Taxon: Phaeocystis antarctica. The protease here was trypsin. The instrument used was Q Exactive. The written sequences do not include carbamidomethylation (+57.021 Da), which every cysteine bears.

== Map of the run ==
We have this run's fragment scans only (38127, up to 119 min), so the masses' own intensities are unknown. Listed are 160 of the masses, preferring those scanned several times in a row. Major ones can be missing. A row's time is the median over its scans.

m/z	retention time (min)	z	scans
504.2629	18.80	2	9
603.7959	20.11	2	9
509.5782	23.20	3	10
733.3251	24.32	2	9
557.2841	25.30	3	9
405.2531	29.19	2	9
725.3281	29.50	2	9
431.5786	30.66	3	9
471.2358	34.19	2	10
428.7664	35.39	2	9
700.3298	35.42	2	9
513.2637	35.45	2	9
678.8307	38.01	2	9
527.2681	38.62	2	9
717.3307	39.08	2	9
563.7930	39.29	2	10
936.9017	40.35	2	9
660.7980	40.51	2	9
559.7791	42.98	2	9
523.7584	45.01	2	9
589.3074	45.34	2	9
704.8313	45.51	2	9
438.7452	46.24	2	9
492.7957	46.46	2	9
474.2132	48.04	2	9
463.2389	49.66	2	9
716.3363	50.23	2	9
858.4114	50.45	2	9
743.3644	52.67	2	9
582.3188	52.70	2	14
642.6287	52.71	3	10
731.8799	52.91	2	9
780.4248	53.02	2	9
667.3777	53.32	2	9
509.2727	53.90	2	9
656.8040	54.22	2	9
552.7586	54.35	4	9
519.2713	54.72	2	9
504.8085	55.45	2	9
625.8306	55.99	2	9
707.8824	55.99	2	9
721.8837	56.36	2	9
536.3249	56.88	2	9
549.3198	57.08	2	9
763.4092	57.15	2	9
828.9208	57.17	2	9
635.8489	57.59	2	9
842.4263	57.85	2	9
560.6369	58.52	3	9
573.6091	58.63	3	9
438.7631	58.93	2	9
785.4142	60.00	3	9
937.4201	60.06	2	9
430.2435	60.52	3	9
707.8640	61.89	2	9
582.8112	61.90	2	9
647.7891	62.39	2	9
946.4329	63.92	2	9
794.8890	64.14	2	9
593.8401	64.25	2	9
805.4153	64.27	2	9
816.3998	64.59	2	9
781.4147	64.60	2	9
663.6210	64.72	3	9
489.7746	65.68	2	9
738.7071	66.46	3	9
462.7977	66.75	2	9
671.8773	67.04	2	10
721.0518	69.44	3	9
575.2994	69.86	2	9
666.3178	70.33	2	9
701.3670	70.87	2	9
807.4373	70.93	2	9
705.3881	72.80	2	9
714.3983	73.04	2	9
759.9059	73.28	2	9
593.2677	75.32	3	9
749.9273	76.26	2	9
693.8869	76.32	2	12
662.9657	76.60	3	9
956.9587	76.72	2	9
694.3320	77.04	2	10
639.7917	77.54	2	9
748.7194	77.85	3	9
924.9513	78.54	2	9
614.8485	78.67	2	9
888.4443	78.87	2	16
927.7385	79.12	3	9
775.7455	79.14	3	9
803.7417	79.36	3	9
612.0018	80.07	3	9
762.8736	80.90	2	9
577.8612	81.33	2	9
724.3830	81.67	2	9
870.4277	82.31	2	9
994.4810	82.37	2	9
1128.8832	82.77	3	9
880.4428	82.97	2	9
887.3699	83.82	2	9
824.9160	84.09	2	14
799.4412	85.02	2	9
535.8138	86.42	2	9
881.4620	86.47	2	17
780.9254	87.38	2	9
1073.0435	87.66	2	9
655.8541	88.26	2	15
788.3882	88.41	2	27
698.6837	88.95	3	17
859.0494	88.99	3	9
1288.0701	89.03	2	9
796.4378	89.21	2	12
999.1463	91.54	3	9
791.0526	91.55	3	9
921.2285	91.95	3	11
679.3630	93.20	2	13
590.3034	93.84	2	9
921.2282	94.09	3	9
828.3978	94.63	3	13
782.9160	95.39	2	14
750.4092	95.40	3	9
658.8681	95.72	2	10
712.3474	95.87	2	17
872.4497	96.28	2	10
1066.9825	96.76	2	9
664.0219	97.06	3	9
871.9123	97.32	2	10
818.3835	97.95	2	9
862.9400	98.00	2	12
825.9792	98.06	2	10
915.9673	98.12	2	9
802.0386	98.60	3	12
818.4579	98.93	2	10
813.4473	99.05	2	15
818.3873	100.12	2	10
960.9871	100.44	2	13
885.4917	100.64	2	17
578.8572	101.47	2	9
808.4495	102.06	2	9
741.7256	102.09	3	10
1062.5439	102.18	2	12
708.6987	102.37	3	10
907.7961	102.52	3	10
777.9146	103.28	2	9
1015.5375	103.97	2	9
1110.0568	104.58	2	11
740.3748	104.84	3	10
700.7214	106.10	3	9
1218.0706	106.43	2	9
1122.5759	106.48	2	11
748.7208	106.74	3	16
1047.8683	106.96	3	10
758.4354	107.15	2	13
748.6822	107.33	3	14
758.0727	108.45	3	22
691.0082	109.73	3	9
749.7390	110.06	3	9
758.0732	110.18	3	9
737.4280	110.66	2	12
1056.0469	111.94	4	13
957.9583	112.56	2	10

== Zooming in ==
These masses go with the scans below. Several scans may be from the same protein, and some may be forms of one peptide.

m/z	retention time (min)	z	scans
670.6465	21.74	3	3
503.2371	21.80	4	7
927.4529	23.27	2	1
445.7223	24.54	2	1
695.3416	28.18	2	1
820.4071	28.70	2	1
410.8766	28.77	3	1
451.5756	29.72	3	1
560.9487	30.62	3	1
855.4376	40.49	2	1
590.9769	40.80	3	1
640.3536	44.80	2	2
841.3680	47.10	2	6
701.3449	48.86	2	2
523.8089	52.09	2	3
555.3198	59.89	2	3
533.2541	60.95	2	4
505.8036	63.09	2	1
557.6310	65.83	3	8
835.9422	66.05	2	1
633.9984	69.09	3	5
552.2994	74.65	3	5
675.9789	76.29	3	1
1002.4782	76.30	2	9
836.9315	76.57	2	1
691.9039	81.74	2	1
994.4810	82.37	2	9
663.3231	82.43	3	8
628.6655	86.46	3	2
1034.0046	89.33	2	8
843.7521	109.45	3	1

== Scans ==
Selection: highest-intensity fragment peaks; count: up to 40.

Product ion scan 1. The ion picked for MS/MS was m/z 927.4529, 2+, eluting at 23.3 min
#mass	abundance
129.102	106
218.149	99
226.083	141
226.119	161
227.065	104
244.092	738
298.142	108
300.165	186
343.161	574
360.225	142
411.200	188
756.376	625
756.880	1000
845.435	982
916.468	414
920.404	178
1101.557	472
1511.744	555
Possible peptides:
1. QDVPAGGQGGAAPATSEAAAK, probability 90%
From: Uncharacterized protein (PANT1444_LOCUS8031, A0A7S0EH00)
Peak identities: 218.149 is y2 +AK; 360.225 is y4 +AA; 845.435 is y9; 916.468 is y10 +A; 1101.557 is y13 +GGA; 1511.744 is y18; 756.376 is y18²⁺; 244.092 is b2 +QD; 343.161 is b3 +V; 129.102 is y1-H2O; 226.083 is b2-H2O; 227.065 is b2-NH3; 226.119 is PAG internal; 411.200 is PAGGQ internal; 756.880 is y18²⁺ isotope

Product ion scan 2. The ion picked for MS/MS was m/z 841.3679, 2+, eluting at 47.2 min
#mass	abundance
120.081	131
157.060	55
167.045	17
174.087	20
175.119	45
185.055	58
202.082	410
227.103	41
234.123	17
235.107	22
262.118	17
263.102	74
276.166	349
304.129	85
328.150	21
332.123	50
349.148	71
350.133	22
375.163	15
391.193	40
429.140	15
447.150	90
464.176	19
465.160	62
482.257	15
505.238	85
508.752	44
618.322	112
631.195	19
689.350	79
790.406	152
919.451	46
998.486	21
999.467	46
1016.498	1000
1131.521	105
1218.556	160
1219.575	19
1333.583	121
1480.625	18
Possible peptides:
1. SNFDSDPETALNDTR, probability 99%
From: Mg-protoporphyrin IX chelatase (chlI, G9FIB3)
Peak identities: 175.119 is y1 +R; 276.166 is y2 +T; 391.193 is y3 +D; 505.238 is y4 +N; 618.322 is y5 +L; 689.350 is y6 +A; 790.406 is y7 +T; 919.451 is y8 +E; 1016.498 is y9 +P; 508.752 is y9²⁺; 1131.521 is y10 +D; 1218.556 is y11 +S; 1333.583 is y12 +D; 202.082 is b2 +SN; 349.148 is b3 +F; 464.176 is b4 +D; 998.486 is y9-H2O; 999.467 is y9-NH3; 185.055 is b2-NH3; 332.123 is b3-NH3; 447.150 is b4-NH3; 174.087 is a2; 227.103 is PE internal; 234.123 is NF-CO internal; 235.107 is FD-CO internal; 262.118 is NF internal; 263.102 is FD internal; 328.150 is PET internal; 350.133 is FDS internal; 465.160 is FDSD internal; 120.081 is imm(F)

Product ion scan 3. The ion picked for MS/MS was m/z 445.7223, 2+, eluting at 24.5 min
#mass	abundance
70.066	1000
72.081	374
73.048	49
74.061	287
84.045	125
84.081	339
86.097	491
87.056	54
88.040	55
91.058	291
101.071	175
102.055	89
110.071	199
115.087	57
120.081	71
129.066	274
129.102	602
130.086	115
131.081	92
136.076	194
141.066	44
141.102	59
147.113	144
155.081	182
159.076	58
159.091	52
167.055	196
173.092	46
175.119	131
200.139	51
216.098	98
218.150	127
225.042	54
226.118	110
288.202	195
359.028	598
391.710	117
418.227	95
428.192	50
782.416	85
Possible peptides:
1. TNAWAEAK, probability 90%
From: Ribosomal protein L19 (PANT1444_LOCUS13713, A0A7S0HT99)
Peak identities: 147.113 is y1 +K; 218.150 is y2 +A; 418.227 is y4 +AE; 216.098 is b2 +TN; 129.102 is y1-H2O; 130.086 is y1-NH3; 200.139 is y2-H2O; 74.061 is a1; 84.045 is imm(E-H2O); 84.081 is imm(K-NH3); 87.056 is imm(N); 102.055 is imm(E); 159.091 is imm(W)

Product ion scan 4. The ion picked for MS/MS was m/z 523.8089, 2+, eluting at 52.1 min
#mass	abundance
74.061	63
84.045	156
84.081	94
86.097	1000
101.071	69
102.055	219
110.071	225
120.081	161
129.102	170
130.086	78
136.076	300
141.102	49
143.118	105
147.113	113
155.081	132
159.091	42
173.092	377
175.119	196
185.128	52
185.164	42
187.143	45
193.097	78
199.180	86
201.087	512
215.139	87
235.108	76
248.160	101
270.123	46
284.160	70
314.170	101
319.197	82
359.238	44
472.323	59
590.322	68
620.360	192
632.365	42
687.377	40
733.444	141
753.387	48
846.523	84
Possible peptides: none found

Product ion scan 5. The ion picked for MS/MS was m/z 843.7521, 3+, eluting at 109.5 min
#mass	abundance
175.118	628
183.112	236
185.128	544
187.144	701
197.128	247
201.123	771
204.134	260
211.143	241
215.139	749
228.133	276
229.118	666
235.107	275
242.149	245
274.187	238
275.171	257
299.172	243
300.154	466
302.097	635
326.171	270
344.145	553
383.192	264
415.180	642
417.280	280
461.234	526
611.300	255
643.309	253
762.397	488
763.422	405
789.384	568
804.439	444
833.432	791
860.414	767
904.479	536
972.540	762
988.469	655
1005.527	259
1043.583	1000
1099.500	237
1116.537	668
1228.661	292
Possible peptides:
1. IDDALMTLLEANIQQAEQAGEAGK, probability 90%
From: Uncharacterized protein (PANT1444_LOCUS5053, A0A7S0E908)
Peak identities: 204.134 is y2 +GK; 275.171 is y3 +A; 461.234 is y5 +GE; 789.384 is y8 +EQA; 860.414 is y9 +A; 988.469 is y10 +Q; 1116.537 is y11 +Q; 229.118 is b2 +ID; 344.145 is b3 +D; 415.180 is b4 +A; 643.309 is y7-NH3; 1099.500 is y11-NH3; 201.123 is a2; 299.172 is ANI internal; 300.154 is DAL internal; 302.097 is DDA internal

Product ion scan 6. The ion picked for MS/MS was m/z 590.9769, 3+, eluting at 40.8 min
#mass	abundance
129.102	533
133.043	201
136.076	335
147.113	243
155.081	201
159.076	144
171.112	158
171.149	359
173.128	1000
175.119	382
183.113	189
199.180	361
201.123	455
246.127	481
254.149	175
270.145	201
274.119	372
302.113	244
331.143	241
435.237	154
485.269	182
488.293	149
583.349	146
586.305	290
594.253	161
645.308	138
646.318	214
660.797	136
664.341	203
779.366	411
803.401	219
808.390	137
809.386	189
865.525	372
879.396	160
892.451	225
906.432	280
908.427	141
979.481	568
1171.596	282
Possible peptides:
1. VVCLGAPTAVAQADRDK, probability 60%
2. another sequence or form, probability 40%
From: Uncharacterized protein (PANT1444_LOCUS638, A0A7S0HBH3), if the peptide is right
Peak identities: 147.113 is y1 +K; 803.401 is y7; 1171.596 is y11; 586.305 is y11²⁺; 129.102 is y1-H2O; 171.149 is a2; 133.043 is imm(C(cam))

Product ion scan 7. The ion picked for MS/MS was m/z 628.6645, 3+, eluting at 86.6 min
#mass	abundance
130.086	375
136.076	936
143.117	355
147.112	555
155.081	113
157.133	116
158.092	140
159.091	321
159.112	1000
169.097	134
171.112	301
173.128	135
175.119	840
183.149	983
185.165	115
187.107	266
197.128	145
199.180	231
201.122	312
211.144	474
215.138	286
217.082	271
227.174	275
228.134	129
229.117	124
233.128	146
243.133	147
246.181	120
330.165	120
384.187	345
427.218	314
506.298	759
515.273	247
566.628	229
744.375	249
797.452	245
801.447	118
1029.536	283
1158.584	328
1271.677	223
Possible peptides:
1. SVPLSEIETMYKPYVK, probability 99%
From: ABC transporter domain-containing protein (PANT1444_LOCUS4614, A0A7S0E6W2)
Peak identities: 147.112 is y1 +K; 246.181 is y2 +V; 506.298 is y4 +PY; 797.452 is y6 +YK; 1029.536 is y8 +TM; 515.273 is y8²⁺; 1158.584 is y9 +E; 1271.677 is y10 +I; 744.375 is y12²⁺ +SE; 566.628 is y14³⁺ +PL; 187.107 is b2 +SV; 130.086 is y1-NH3; 169.097 is b2-H2O; 159.112 is a2; 173.128 is LS-CO internal; 183.149 is PL-CO internal; 197.128 is VP internal; 201.122 is LS internal; 211.144 is PL internal; 215.138 is EI-CO internal; 217.082 is SE internal; 243.133 is EI internal; 330.165 is LSE internal; 427.218 is PLSE internal; 136.076 is imm(Y)

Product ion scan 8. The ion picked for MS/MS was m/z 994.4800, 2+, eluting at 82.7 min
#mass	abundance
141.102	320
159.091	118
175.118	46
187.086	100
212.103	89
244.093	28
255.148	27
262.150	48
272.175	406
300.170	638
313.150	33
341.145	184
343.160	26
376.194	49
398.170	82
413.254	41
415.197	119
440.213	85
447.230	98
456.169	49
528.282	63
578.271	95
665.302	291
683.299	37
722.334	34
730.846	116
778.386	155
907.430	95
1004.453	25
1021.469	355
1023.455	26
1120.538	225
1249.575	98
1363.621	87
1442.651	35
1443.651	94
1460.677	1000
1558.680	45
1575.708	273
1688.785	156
Possible peptides:
1. IWLDPNEVNEISMANSR, probability 99%
From: Ribosomal protein L19 (PANT1444_LOCUS13713, A0A7S0HT99)
Peak identities: 175.118 is y1 +R; 262.150 is y2 +S; 376.194 is y3 +N; 447.230 is y4 +A; 578.271 is y5 +M; 665.302 is y6 +S; 778.386 is y7 +I; 907.430 is y8 +E; 1021.469 is y9 +N; 1120.538 is y10 +V; 1249.575 is y11 +E; 1363.621 is y12 +N; 1460.677 is y13 +P; 730.846 is y13²⁺; 1575.708 is y14 +D; 1688.785 is y15 +L; 300.170 is b2 +IW; 413.254 is b3 +L; 528.282 is b4 +D; 1004.453 is y9-NH3; 1443.651 is y13-NH3; 722.334 is y13-NH3²⁺; 1558.680 is y14-NH3; 272.175 is a2; 212.103 is PN internal; 244.093 is NE internal; 341.145 is PNE internal; 343.160 is NEV internal; 415.197 is WLD internal; 440.213 is LDPN internal; 456.169 is DPNE internal; 683.299 is PNEVNE internal; 159.091 is imm(W)

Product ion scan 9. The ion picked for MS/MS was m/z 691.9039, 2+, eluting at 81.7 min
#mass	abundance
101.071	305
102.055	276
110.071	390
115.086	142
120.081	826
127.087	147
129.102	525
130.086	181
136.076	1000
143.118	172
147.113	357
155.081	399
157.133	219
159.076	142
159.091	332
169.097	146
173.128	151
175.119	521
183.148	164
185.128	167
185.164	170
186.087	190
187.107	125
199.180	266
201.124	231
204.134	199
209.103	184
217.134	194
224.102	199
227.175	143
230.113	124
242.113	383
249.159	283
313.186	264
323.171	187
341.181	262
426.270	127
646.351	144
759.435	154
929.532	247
Possible peptides:
1. PGSVLGLLGTNGIGK, probability 99%
From: ABC transporter domain-containing protein (PANT1444_LOCUS18711, A0A7S0NDG4)
Peak identities: 147.113 is y1 +K; 204.134 is y2 +G; 646.351 is y7; 759.435 is y8 +L; 929.532 is y10 +GL; 155.081 is b2 +PG; 242.113 is b3 +S; 341.181 is b4 +V; 129.102 is y1-H2O; 130.086 is y1-NH3; 187.107 is y2-NH3; 224.102 is b3-H2O; 323.171 is b4-H2O; 127.087 is a2; 313.186 is a4

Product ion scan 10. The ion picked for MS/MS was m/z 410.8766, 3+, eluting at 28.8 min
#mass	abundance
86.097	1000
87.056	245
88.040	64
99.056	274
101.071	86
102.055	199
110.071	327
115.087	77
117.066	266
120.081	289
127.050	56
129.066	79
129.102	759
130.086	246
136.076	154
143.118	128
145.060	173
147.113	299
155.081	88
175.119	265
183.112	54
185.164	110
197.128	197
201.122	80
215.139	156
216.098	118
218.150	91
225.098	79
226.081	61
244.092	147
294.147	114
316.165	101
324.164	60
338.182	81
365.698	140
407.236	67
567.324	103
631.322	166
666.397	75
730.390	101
Possible peptides:
1. GSNELVSHIM[Oxidation]K, probability 99%
From: glutamate-5-semialdehyde dehydrogenase (PANT1444_LOCUS20905, A0A7S0I574)
Peak identities: 147.113 is y1 +K; 294.147 is y2 +M[Oxidation]; 407.236 is y3 +I; 631.322 is y5 +SH; 316.165 is y5²⁺; 730.390 is y6 +V; 365.698 is y6²⁺; 145.060 is b2 +GS; 129.102 is y1-H2O; 130.086 is y1-NH3; 567.324 is y5-CH4SO; 666.397 is y6-CH4SO; 127.050 is b2-H2O; 117.066 is a2; 216.098 is NE-CO internal; 225.098 is SH internal; 226.081 is NE-H2O internal; 244.092 is NE internal; 324.164 is VSH internal; 338.182 is SHI internal; 86.097 is imm(L/I); 87.056 is imm(N); 102.055 is imm(E); 110.071 is imm(H)

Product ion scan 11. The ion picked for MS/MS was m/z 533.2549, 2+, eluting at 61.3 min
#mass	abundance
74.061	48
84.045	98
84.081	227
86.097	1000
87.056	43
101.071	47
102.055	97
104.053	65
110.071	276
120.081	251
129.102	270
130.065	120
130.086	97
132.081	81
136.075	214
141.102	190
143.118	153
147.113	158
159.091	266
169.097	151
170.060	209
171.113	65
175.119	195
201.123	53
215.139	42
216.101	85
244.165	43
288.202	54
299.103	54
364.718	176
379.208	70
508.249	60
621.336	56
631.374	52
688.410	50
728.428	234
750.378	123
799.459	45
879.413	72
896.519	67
Possible peptides:
1. WEEIEFGR, probability 99%
From: DUF2828 domain-containing protein (PANT1444_LOCUS16734, A0A7S0F598)
Peak identities: 175.119 is y1 +R; 379.208 is y3 +FG; 508.249 is y4 +E; 621.336 is y5 +I; 750.378 is y6 +E; 879.413 is y7 +E; 84.045 is imm(E-H2O); 86.097 is imm(L/I); 102.055 is imm(E); 120.081 is imm(F); 159.091 is imm(W)

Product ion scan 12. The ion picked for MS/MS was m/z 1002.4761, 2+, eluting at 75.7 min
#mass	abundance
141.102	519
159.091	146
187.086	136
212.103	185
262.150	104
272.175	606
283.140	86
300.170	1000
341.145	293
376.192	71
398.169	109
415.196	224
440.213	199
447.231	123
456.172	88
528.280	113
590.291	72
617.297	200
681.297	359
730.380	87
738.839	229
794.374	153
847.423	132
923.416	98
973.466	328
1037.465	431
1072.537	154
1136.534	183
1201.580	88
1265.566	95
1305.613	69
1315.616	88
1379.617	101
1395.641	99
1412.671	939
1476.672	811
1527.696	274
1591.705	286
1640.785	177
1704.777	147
Relative to scan 8, this peptide measures about 15.99 Da heavier. Shared peaks include scan 8's b2, b4, y2, y3 and y4. Shifted by that mass: that scan's y6 to 681.297, y7 to 794.374, y8 to 923.416, y9 to 1037.465, y10 to 1136.534.
Possible peptides:
1. IWLDPNEVNEISM[Oxidation]ANSR, probability 99%
From: Ribosomal protein L19 (PANT1444_LOCUS13713, A0A7S0HT99)
Peak identities: 262.150 is y2 +SR; 376.192 is y3 +N; 447.231 is y4 +A; 681.297 is y6 +SM[Oxidation]; 794.374 is y7 +I; 923.416 is y8 +E; 1037.465 is y9 +N; 1136.534 is y10 +V; 1265.566 is y11 +E; 1379.617 is y12 +N; 1476.672 is y13 +P; 738.839 is y13²⁺; 1591.705 is y14 +D; 1704.777 is y15 +L; 300.170 is b2 +IW; 528.280 is b4 +LD; 617.297 is y6-CH4SO; 730.380 is y7-CH4SO; 973.466 is y9-CH4SO; 1072.537 is y10-CH4SO; 1201.580 is y11-CH4SO; 1315.616 is y12-CH4SO; 1412.671 is y13-CH4SO; 1527.696 is y14-CH4SO; 1640.785 is y15-CH4SO; 272.175 is a2; 212.103 is PN internal; 341.145 is PNE internal; 415.196 is WLD internal; 440.213 is LDPN internal; 456.172 is DPNE internal; 159.091 is imm(W)

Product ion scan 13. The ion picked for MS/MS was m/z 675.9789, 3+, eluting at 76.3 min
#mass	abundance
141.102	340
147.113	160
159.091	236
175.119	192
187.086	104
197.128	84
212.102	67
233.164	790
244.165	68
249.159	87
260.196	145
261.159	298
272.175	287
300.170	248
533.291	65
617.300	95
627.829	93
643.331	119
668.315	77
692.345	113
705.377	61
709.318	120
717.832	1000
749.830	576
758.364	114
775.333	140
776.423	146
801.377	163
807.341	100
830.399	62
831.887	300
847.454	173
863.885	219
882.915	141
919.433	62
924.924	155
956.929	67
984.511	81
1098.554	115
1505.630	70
Possible peptides:
1. IWLDPNEVNEISM[Oxidation]ANSR with a sodium ion in place of a proton (+21.982 Da) (unlocalised), probability 40%
2. another sequence or form, probability 60%
From: Ribosomal protein L19 (PANT1444_LOCUS13713, A0A7S0HT99), if the peptide is right
Peak identities: 175.119 is y1 +R; 749.830 is y13²⁺; 807.341 is y14²⁺ +D; 863.885 is y15²⁺ +L; 956.929 is y16²⁺ +W; 300.170 is b2 +IW; 617.300 is y6-CH4SO; 717.832 is y13-CH4SO²⁺; 831.887 is y15-CH4SO²⁺; 924.924 is y16-CH4SO²⁺; 272.175 is a2; 159.091 is imm(W)

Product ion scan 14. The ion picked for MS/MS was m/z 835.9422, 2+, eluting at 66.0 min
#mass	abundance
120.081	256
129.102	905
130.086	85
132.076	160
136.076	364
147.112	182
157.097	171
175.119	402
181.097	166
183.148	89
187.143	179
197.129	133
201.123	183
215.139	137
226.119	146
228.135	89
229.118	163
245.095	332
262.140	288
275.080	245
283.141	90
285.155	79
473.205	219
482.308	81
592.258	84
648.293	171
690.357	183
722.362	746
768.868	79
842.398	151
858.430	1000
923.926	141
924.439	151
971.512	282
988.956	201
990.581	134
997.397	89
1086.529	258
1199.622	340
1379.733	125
Possible peptides:
1. KVPM[Oxidation]IDLPLGATEDR, probability 99%
From: Mg-protoporphyrin IX chelatase (chlI, G9FIB3)
Peak identities: 175.119 is y1 +R; 648.293 is y6; 858.430 is y8 +PL; 971.512 is y9 +L; 1086.529 is y10 +D; 1199.622 is y11 +I; 722.362 is y13²⁺ +PM[Oxidation]; 690.357 is y13-CH4SO²⁺; 473.205 is PM[Oxidation]ID internal

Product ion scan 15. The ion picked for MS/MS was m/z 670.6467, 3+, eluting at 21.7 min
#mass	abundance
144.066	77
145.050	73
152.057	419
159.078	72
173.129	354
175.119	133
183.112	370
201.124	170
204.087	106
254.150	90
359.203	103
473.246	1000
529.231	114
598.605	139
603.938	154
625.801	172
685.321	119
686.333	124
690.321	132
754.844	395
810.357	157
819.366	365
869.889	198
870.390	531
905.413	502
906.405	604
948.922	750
Possible peptides:
1. LSATEEETGNRHPDNPSR, probability 99%
From: DUF2828 domain-containing protein (PANT1444_LOCUS16734, A0A7S0F598)
Peak identities: 175.119 is y1 +R; 359.203 is y3 +PS; 473.246 is y4 +N; 685.321 is y6 +PD; 625.801 is y11²⁺; 690.321 is y12²⁺ +E; 754.844 is y13²⁺ +E; 819.366 is y14²⁺ +E; 869.889 is y15²⁺ +T; 905.413 is y16²⁺ +A; 603.938 is y16³⁺; 948.922 is y17²⁺ +S; 201.124 is b2 +LS; 810.357 is y14-H2O²⁺; 183.112 is b2-H2O; 254.150 is b3-H2O; 173.129 is a2; 159.078 is SA internal

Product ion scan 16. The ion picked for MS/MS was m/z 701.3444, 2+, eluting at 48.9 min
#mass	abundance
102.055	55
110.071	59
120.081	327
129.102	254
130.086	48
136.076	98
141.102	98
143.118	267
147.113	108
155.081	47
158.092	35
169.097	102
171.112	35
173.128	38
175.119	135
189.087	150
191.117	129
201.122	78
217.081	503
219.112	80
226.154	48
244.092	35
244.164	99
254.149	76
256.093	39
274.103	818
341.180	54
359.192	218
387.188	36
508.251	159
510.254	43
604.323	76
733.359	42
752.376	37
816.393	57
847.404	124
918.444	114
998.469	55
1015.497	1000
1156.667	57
Possible peptides:
1. SEGIPANEMNALR, probability 99%
From: 50S ribosomal protein L10 (PANT1444_LOCUS6068, A0A7S0HIH1)
Peak identities: 175.119 is y1 +R; 604.323 is y5; 733.359 is y6 +E; 847.404 is y7 +N; 918.444 is y8 +A; 1015.497 is y9 +P; 508.251 is y9²⁺; 217.081 is b2 +SE; 274.103 is b3 +G; 387.188 is b4 +I; 158.092 is y1-NH3; 998.469 is y9-NH3; 256.093 is b3-H2O; 189.087 is a2; 359.192 is a4; 141.102 is PA-CO internal; 143.118 is GI-CO internal; 169.097 is PA internal; 171.112 is GI internal; 244.092 is NE internal; 102.055 is imm(E)

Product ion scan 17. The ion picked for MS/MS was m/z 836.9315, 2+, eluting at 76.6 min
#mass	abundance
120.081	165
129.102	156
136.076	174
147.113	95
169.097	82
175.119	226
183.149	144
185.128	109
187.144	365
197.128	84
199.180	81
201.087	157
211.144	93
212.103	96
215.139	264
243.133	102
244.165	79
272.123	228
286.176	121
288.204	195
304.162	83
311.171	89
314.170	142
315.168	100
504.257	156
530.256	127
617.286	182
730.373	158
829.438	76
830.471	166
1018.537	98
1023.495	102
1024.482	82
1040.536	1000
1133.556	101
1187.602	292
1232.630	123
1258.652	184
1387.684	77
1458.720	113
Possible peptides:
1. TIAEAFPNVLSPEER, probability 99%
From: Uncharacterized protein (PANT1444_LOCUS6256, A0A7S0EB35)
Peak identities: 175.119 is y1 +R; 304.162 is y2 +E; 530.256 is y4 +PE; 617.286 is y5 +S; 829.438 is y7 +VL; 1040.536 is y9 +PN; 1187.602 is y10 +F; 1387.684 is y12 +EA; 1458.720 is y13 +A; 215.139 is b2 +TI; 286.176 is b3 +A; 730.373 is b7; 197.128 is b2-H2O; 187.144 is a2; 185.128 is IA internal; 201.087 is AE internal; 212.103 is PN internal; 272.123 is AEA internal; 311.171 is PNV internal; 314.170 is IAE internal; 120.081 is imm(F)

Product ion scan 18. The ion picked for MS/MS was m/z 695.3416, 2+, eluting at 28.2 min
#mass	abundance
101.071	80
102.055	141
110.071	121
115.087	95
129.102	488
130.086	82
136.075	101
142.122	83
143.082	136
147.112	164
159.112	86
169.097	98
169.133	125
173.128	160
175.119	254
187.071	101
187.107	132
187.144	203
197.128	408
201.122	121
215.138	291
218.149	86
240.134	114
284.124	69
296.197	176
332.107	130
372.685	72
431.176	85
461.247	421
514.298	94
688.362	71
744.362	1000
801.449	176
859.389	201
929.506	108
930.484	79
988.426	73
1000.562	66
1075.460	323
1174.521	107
Possible peptides:
1. SDEKELEAAAQAK, probability 90%
From: DUF2828 domain-containing protein (PANT1444_LOCUS16734, A0A7S0F598)
Peak identities: 147.112 is y1 +K; 218.149 is y2 +A; 688.362 is y7; 801.449 is y8 +L; 930.484 is y9 +E; 332.107 is b3 +SDE; 129.102 is y1-H2O; 130.086 is y1-NH3; 201.122 is y2-NH3; 101.071 is imm(Q); 102.055 is imm(E)
Probably mixed in: LTVSEDPADGTQR/2 at m/z 694.84, with 175.119 is y1; 215.138 is b2; 461.247 is y4; 744.362 is y7; 859.389 is y8; 988.426 is y9; 1075.460 is y10

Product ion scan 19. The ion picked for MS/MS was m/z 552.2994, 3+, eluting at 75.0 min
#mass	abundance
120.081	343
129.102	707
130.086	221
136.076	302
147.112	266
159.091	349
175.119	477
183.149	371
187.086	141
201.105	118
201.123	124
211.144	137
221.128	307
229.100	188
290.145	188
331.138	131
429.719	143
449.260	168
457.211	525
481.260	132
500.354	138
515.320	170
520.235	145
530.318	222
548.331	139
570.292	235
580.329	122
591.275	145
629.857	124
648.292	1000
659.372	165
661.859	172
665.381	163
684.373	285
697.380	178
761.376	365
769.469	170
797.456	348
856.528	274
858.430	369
Against scan 14, this peptide measures about 15.99 Da lighter. The peaks in common include that scan's y1, y6 and y8.
Possible peptides:
1. KVPMIDLPLGATEDR, probability 99%
From: Mg-protoporphyrin IX chelatase (chlI, G9FIB3)
Peak identities: 175.119 is y1 +R; 290.145 is y2 +D; 520.235 is y4 +TE; 591.275 is y5 +A; 648.292 is y6 +G; 761.376 is y7 +L; 858.430 is y8 +P; 429.719 is y8²⁺; 684.373 is b6; 797.456 is b7 +L; 211.144 is b2-NH3; 457.211 is PMID internal; 570.292 is PMIDL internal

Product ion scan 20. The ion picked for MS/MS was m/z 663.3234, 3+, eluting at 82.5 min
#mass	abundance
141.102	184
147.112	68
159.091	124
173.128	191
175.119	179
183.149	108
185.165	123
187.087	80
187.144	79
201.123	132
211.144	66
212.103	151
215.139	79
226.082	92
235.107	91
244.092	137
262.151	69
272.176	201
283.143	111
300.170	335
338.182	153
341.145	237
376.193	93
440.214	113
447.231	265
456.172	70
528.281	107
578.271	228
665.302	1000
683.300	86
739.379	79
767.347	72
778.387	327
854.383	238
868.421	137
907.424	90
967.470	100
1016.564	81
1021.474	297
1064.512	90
Same neutral mass as scan 8, at another charge and at about the same time. The peaks in common include scan 8's y2, y3, y4, y5, y6, y7, y8 and y9.
Possible peptides:
1. IWLDPNEVNEISMANSR, probability 99%
From: Ribosomal protein L19 (PANT1444_LOCUS13713, A0A7S0HT99)
Peak identities: 175.119 is y1 +R; 262.151 is y2 +S; 376.193 is y3 +N; 447.231 is y4 +A; 578.271 is y5 +M; 665.302 is y6 +S; 778.387 is y7 +I; 907.424 is y8 +E; 1021.474 is y9 +N; 300.170 is b2 +IW; 528.281 is b4 +LD; 739.379 is b6 +PN; 868.421 is b7 +E; 1064.512 is b9-NH3; 272.176 is a2; 173.128 is IS-CO internal; 201.123 is IS internal; 212.103 is PN internal; 226.082 is NE-H2O internal; 244.092 is NE internal; 341.145 is PNE internal; 440.214 is LDPN internal; 456.172 is DPNE internal; 683.300 is PNEVNE internal; 159.091 is imm(W)

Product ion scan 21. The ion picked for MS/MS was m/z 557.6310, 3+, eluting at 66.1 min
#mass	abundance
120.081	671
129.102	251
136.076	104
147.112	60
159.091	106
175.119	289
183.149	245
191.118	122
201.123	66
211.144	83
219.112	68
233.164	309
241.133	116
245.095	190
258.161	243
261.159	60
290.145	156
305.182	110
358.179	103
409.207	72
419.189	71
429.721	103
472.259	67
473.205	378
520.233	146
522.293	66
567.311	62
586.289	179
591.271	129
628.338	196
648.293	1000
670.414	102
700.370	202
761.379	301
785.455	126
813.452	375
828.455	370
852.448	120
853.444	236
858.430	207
Same neutral mass as scan 14, in a different charge state and at about the same time. Recurring here: that scan's y1, y6 and y8.
Possible peptides:
1. KVPM[Oxidation]IDLPLGATEDR, probability 99%
From: Mg-protoporphyrin IX chelatase (chlI, G9FIB3)
Peak identities: 175.119 is y1 +R; 290.145 is y2 +D; 419.189 is y3 +E; 520.233 is y4 +T; 591.271 is y5 +A; 648.293 is y6 +G; 761.379 is y7 +L; 858.430 is y8 +P; 429.721 is y8²⁺; 472.259 is b4; 700.370 is b6 +ID; 813.452 is b7 +L; 211.144 is b2-NH3; 785.455 is a7; 358.179 is PM[Oxidation]I internal; 473.205 is PM[Oxidation]ID internal; 586.289 is PM[Oxidation]IDL internal

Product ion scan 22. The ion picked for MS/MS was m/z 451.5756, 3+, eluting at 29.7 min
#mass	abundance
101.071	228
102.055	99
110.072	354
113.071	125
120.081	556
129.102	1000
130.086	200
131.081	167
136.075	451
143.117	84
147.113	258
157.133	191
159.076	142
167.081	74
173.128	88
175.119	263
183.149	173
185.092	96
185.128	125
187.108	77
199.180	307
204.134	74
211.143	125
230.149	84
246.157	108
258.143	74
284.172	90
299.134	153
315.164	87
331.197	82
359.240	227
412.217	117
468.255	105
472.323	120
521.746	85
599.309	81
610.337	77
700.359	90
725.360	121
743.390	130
Possible peptides:
1. LPSNLQTDVTHK, probability 90%
From: ABC transporter domain-containing protein (PANT1444_LOCUS18711, A0A7S0NDG4)
Peak identities: 147.113 is y1 +K; 284.172 is y2 +H; 599.309 is y5 +DVT; 700.359 is y6 +T; 211.143 is b2 +LP; 412.217 is b4 +SN; 129.102 is y1-H2O; 130.086 is y1-NH3; 183.149 is a2; 299.134 is PSN internal; 315.164 is SNL internal; 101.071 is imm(Q); 110.072 is imm(H)

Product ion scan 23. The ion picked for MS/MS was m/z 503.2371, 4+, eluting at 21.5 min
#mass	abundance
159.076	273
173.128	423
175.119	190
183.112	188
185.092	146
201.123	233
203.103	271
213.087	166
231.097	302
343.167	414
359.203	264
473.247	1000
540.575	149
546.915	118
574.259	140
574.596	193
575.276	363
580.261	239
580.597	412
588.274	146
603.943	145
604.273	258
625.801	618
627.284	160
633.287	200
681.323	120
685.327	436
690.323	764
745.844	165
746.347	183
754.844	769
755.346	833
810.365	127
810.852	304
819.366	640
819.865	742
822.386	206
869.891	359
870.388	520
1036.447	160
The same neutral mass as scan 15, at another charge and at about the same time. Shared peaks include scan 15's y4, y6, y11²⁺, y12²⁺, y13²⁺, y14²⁺, y15²⁺ and y16³⁺.
Possible peptides:
1. LSATEEETGNRHPDNPSR, probability 99%
From: DUF2828 domain-containing protein (PANT1444_LOCUS16734, A0A7S0F598)
Peak identities: 175.119 is y1 +R; 359.203 is y3 +PS; 473.247 is y4 +N; 588.274 is y5 +D; 685.327 is y6 +P; 343.167 is y6²⁺; 822.386 is y7 +H; 575.276 is y10²⁺ +GNR; 625.801 is y11²⁺ +T; 690.323 is y12²⁺ +E; 754.844 is y13²⁺ +E; 819.366 is y14²⁺ +E; 869.891 is y15²⁺ +T; 580.261 is y15³⁺; 603.943 is y16³⁺ +A; 201.123 is b2 +LS; 681.323 is y12-H2O²⁺; 745.844 is y13-H2O²⁺; 810.365 is y14-H2O²⁺; 810.852 is y14-NH3²⁺; 183.112 is b2-H2O; 173.128 is a2; 159.076 is SA internal; 185.092 is PS internal; 203.103 is TE-CO internal; 213.087 is PD internal; 231.097 is TE internal; 580.597 is y15³⁺ isotope; 604.273 is y16³⁺ isotope; 746.347 is y13-H2O²⁺ isotope; 755.346 is y13²⁺ isotope; 819.865 is y14²⁺ isotope; 870.388 is y15²⁺ isotope

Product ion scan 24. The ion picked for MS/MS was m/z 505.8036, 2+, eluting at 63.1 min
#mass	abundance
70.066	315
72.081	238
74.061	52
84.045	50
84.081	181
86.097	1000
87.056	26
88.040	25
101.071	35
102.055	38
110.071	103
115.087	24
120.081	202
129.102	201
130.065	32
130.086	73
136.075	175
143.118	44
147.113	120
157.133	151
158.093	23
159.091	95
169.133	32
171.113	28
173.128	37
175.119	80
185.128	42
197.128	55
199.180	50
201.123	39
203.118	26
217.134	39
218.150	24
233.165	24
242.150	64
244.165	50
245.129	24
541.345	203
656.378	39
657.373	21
Possible peptides:
1. AGLLDPVIGR, probability 90%
From: Clp R domain-containing protein (PANT1444_LOCUS13541, A0A7S0HT39)
Peak identities: 175.119 is y1 +R; 541.345 is y5; 656.378 is y6 +D; 242.150 is b3 +AGL; 158.093 is y1-NH3; 101.071 is a2; 143.118 is GL-CO internal; 169.133 is PV-CO internal; 171.113 is GL internal; 197.128 is PV internal; 70.066 is imm(P); 72.081 is imm(V); 86.097 is imm(L/I); 88.040 is imm(D)

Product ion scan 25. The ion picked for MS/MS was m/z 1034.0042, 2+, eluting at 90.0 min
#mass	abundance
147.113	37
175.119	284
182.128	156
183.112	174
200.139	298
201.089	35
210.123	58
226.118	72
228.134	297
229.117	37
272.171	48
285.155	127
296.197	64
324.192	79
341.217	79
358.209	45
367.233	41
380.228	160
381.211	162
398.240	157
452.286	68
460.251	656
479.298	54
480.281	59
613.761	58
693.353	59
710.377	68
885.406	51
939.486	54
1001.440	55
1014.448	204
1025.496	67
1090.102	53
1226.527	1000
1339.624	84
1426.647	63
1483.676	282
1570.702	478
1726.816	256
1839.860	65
Possible peptides:
1. QVLGVSGSIPDEYFDGLDR, probability 99%
From: Uncharacterized protein (PANT1444_LOCUS19509, A0A7S0I1X1)
Peak identities: 175.119 is y1 +R; 460.251 is y4 +GLD; 885.406 is y7 +YFD; 1014.448 is y8 +E; 1226.527 is y10 +PD; 613.761 is y10²⁺; 1339.624 is y11 +I; 1426.647 is y12 +S; 1483.676 is y13 +G; 1570.702 is y14 +S; 1726.816 is y16 +GV; 1839.860 is y17 +L; 228.134 is b2 +QV; 341.217 is b3 +L; 398.240 is b4 +G; 210.123 is b2-H2O; 324.192 is b3-NH3; 380.228 is b4-H2O; 381.211 is b4-NH3; 479.298 is b5-H2O; 480.281 is b5-NH3; 710.377 is b8-H2O; 200.139 is a2; 1025.496 is prec-NH3²⁺; 229.117 is LD internal

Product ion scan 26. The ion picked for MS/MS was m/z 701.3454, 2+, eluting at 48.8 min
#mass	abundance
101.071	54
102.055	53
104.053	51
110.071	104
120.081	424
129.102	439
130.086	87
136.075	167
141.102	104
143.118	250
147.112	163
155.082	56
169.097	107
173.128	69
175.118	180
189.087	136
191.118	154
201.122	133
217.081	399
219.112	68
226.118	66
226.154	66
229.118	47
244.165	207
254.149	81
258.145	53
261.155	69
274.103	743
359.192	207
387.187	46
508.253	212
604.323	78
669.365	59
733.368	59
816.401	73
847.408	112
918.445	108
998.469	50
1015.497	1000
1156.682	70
Same precursor as scan 16 and at about the same time. The peaks in common include scan 16's b4, y1, y5, y6, y7, y8, y9 and y9²⁺.
Possible peptides:
1. SEGIPANEMNALR, probability 99%
From: 50S ribosomal protein L10 (PANT1444_LOCUS6068, A0A7S0HIH1)
Peak identities: 175.118 is y1 +R; 604.323 is y5; 733.368 is y6 +E; 847.408 is y7 +N; 918.445 is y8 +A; 1015.497 is y9 +P; 508.253 is y9²⁺; 217.081 is b2 +SE; 274.103 is b3 +G; 387.187 is b4 +I; 998.469 is y9-NH3; 189.087 is a2; 359.192 is a4; 141.102 is PA-CO internal; 169.097 is PA internal; 102.055 is imm(E); 104.053 is imm(M)

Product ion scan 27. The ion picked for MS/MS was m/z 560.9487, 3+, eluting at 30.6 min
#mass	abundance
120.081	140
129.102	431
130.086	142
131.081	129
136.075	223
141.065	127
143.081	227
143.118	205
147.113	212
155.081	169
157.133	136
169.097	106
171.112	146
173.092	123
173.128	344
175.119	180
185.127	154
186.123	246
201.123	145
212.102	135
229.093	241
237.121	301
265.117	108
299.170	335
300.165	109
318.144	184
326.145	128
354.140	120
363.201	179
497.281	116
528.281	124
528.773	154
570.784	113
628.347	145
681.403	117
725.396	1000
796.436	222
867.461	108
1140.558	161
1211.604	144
Possible peptides:
1. AAQAGVRADN[Deamidated]EHELAK, probability 20%
2. AAQ[Deamidated]AGVRADNEHELAK, probability 5%
3. another sequence or form, probability 75%
From: Uncharacterized protein (PANT1444_LOCUS540, A0A7S0HB99), if the peptide is right
Peak identities for the first candidate: 147.113 is y1 +K; 299.170 is y5²⁺; 143.081 is b2 +AA; 725.396 is b8; 363.201 is b8²⁺; 129.102 is y1-H2O; 130.086 is y1-NH3; 201.123 is y2-NH3

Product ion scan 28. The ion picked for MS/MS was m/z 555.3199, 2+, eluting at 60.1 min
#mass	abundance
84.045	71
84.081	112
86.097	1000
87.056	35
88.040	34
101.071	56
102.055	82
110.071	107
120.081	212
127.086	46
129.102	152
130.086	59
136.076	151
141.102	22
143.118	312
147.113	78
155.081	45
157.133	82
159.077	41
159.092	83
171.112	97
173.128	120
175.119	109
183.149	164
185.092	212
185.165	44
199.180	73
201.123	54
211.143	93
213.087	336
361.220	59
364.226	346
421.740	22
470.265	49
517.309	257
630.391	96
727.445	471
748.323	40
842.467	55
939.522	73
Possible peptides:
1. AVPDPLGVVSR, probability 99%
From: glutamate-5-semialdehyde dehydrogenase (PANT1444_LOCUS20905, A0A7S0I574)
Peak identities: 175.119 is y1 +R; 361.220 is y3 +VS; 517.309 is y5 +GV; 630.391 is y6 +L; 727.445 is y7 +P; 364.226 is y7²⁺; 842.467 is y8 +D; 421.740 is y8²⁺; 939.522 is y9 +P; 470.265 is y9²⁺; 171.112 is b2 +AV; 143.118 is a2; 183.149 is PL-CO internal; 185.092 is PD-CO internal; 211.143 is PL internal; 213.087 is PD internal; 86.097 is imm(L/I); 88.040 is imm(D)

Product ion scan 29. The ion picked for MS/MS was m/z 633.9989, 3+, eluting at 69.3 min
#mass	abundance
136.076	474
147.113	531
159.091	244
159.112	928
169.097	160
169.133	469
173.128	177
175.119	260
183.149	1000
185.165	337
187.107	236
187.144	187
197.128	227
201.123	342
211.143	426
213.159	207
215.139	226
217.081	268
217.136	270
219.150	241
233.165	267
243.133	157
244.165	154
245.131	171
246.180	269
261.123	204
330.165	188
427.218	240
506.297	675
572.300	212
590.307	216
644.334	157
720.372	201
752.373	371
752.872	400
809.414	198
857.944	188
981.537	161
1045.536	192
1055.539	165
Compared with scan 7, this peptide measures about 16.00 Da heavier. Shared peaks include scan 7's b2, y1, y2 and y4. Moved by the same mass, divided by the ion's charge: scan 7's y8 to 1045.536, y12²⁺ to 752.373.
Possible peptides:
1. SVPLSEIETM[Oxidation]YKPYVK, probability 90%
From: ABC transporter domain-containing protein (PANT1444_LOCUS4614, A0A7S0E6W2)
Peak identities: 147.113 is y1 +K; 246.180 is y2 +V; 506.297 is y4 +PY; 1045.536 is y8; 644.334 is y10²⁺ +IE; 752.373 is y12²⁺ +SE; 187.107 is b2 +SV; 981.537 is y8-CH4SO; 720.372 is y12-CH4SO²⁺; 169.097 is b2-H2O; 159.112 is a2; 330.165 is LSE internal; 427.218 is PLSE internal; 136.076 is imm(Y); 752.872 is y12²⁺ isotope

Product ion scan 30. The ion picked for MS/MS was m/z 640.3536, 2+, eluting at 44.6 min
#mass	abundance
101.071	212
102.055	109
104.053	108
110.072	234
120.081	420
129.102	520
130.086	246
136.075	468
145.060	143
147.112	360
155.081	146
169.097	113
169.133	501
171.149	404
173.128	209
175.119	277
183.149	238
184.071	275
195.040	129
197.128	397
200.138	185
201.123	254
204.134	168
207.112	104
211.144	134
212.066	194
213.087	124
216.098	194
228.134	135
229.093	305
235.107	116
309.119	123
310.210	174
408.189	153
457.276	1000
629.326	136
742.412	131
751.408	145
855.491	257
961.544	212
Possible peptides:
1. NNPVLLGDPGVGK, probability 99%
From: Clp R domain-containing protein (PANT1444_LOCUS13541, A0A7S0HT39)
Peak identities: 147.112 is y1 +K; 204.134 is y2 +G; 457.276 is y5 +PGV; 629.326 is y7 +GD; 742.412 is y8 +L; 855.491 is y9 +L; 229.093 is b2 +NN; 129.102 is y1-H2O; 130.086 is y1-NH3; 212.066 is b2-NH3; 309.119 is b3-NH3; 408.189 is b4-NH3; 310.210 is PVL internal

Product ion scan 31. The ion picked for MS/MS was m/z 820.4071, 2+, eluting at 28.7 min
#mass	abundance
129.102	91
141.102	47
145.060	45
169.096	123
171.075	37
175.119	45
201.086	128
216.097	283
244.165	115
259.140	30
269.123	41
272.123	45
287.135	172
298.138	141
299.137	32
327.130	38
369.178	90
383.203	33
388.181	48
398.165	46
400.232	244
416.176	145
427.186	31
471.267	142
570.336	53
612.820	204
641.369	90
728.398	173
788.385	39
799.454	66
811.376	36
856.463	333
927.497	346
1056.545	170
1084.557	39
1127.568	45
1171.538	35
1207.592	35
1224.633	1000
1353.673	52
Possible peptides:
1. SGAAEPAEAGASAVAPGAR, probability 99%
From: Uncharacterized protein (PANT1444_LOCUS6311, A0A7S0EAV2)
Peak identities: 175.119 is y1 +R; 400.232 is y4 +PGA; 471.267 is y5 +A; 570.336 is y6 +V; 641.369 is y7 +A; 728.398 is y8 +S; 856.463 is y10 +GA; 927.497 is y11 +A; 1056.545 is y12 +E; 1127.568 is y13 +A; 1224.633 is y14 +P; 612.820 is y14²⁺; 1353.673 is y15 +E; 145.060 is b2 +SG; 216.097 is b3 +A; 287.135 is b4 +A; 416.176 is b5 +E; 383.203 is y4-NH3; 1207.592 is y14-NH3; 269.123 is b4-H2O; 398.165 is b5-H2O; 259.140 is a4; 388.181 is a5; 141.102 is PA-CO internal; 169.096 is PA internal; 201.086 is AE internal; 272.123 is AAE internal; 298.138 is AEP internal; 369.178 is AAEP internal

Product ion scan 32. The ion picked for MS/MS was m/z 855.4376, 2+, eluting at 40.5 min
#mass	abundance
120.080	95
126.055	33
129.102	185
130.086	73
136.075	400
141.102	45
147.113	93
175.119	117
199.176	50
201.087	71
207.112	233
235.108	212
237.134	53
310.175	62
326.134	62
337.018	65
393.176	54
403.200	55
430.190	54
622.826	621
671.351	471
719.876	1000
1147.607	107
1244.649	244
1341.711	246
Possible peptides:
1. AEAPPPPASALSSATSGAK, probability 90%
From: Dolichyl-diphosphooligosaccharide--protein glycotransferase (PANT1444_LOCUS18595, A0A7S0HZT1)
Peak identities: 147.113 is y1 +K; 1147.607 is y13; 1244.649 is y14 +P; 622.826 is y14²⁺; 1341.711 is y15 +P; 671.351 is y15²⁺; 719.876 is y16²⁺ +P; 201.087 is b2 +AE; 129.102 is y1-H2O; 130.086 is y1-NH3

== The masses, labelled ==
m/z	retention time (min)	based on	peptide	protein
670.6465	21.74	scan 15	LSATEEETGNRHPDNPSR	DUF2828 domain-containing protein (A0A7S0F598)
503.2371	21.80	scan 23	LSATEEETGNRHPDNPSR	DUF2828 domain-containing protein (A0A7S0F598)
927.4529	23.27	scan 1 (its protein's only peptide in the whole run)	QDVPAGGQGGAAPATSEAAAK	Uncharacterized protein (A0A7S0EH00) (rests on one peptide)
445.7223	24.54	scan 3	TNAWAEAK	Ribosomal protein L19 (A0A7S0HT99)
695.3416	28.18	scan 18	SDEKELEAAAQAK	DUF2828 domain-containing protein (A0A7S0F598)
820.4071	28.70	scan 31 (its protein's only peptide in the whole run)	SGAAEPAEAGASAVAPGAR	Uncharacterized protein (A0A7S0EAV2) (rests on one peptide)
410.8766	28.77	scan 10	GSNELVSHIM[Oxidation]K	glutamate-5-semialdehyde dehydrogenase (A0A7S0I574)
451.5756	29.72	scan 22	LPSNLQTDVTHK	ABC transporter domain-containing protein (A0A7S0NDG4)
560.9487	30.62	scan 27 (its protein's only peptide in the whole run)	AAQAGVRADN[Deamidated]EHELAK (only a guess)	Uncharacterized protein (A0A7S0HB99), if the peptide is right (rests on one peptide)
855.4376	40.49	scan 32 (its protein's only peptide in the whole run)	AEAPPPPASALSSATSGAK	Dolichyl-diphosphooligosaccharide--protein glycotransferase (A0A7S0HZT1) (rests on one peptide)
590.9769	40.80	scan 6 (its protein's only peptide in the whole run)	VVCLGAPTAVAQADRDK (uncertain)	Uncharacterized protein (A0A7S0HBH3), if the peptide is right (rests on one peptide)
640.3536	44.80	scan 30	NNPVLLGDPGVGK	Clp R domain-containing protein (A0A7S0HT39)
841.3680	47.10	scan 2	SNFDSDPETALNDTR	chlI
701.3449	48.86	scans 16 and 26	SEGIPANEMNALR	50S ribosomal protein L10 (A0A7S0HIH1)
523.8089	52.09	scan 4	unknown	-
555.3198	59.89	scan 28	AVPDPLGVVSR	glutamate-5-semialdehyde dehydrogenase (A0A7S0I574)
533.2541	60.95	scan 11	WEEIEFGR	DUF2828 domain-containing protein (A0A7S0F598)
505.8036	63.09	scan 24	AGLLDPVIGR	Clp R domain-containing protein (A0A7S0HT39)
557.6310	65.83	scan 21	KVPM[Oxidation]IDLPLGATEDR	chlI
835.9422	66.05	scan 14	KVPM[Oxidation]IDLPLGATEDR	chlI
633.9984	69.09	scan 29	SVPLSEIETM[Oxidation]YKPYVK	ABC transporter domain-containing protein (A0A7S0E6W2)
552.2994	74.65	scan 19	KVPMIDLPLGATEDR	chlI
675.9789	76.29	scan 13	IWLDPNEVNEISM[Oxidation]ANSR with a sodium ion in place of a proton (+21.982 Da) (unlocalised) (only a guess)	Ribosomal protein L19 (A0A7S0HT99), if the peptide is right
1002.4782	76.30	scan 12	IWLDPNEVNEISM[Oxidation]ANSR	Ribosomal protein L19 (A0A7S0HT99)
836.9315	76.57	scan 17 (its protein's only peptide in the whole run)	TIAEAFPNVLSPEER	Uncharacterized protein (A0A7S0EB35) (rests on one peptide)
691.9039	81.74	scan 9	PGSVLGLLGTNGIGK	ABC transporter domain-containing protein (A0A7S0NDG4)
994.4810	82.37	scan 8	IWLDPNEVNEISMANSR	Ribosomal protein L19 (A0A7S0HT99)
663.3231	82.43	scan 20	IWLDPNEVNEISMANSR	Ribosomal protein L19 (A0A7S0HT99)
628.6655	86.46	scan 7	SVPLSEIETMYKPYVK	ABC transporter domain-containing protein (A0A7S0E6W2)
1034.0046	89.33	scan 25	QVLGVSGSIPDEYFDGLDR	Uncharacterized protein (A0A7S0I1X1)
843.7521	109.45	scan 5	IDDALMTLLEANIQQAEQAGEAGK	Uncharacterized protein (A0A7S0E908)

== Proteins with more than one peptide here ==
- Scans 2, 14, 19 and 21: 2 peptides of Mg-protoporphyrin IX chelatase (chlI, G9FIB3). These scans cover residues 106-120 and 235-249 of its 353 residues.
- Scans 3, 8, 12 and 20: 2 peptides of Ribosomal protein L19 (PANT1444_LOCUS13713, A0A7S0HT99). These scans cover residues 23-39 and 64-71 of its 192 residues. Scan 13 may belong here too.
- Scans 9 and 22: 2 peptides of ABC transporter domain-containing protein (PANT1444_LOCUS18711, A0A7S0NDG4). These scans cover residues 34-45 and 61-75 of its 617 residues.
- Scans 10 and 28: 2 peptides of glutamate-5-semialdehyde dehydrogenase (PANT1444_LOCUS20905, A0A7S0I574). These scans cover residues 96-106 and 211-221 of its 482 residues.
- Scans 11, 15, 18 and 23: 3 peptides of DUF2828 domain-containing protein (PANT1444_LOCUS16734, A0A7S0F598). These scans cover residues 150-162, 231-238 and 260-277 of its 358 residues.
- Scans 24 and 30: 2 peptides of Clp R domain-containing protein (PANT1444_LOCUS13541, A0A7S0HT39). These scans cover residues 240-249 and 266-278 of its 888 residues.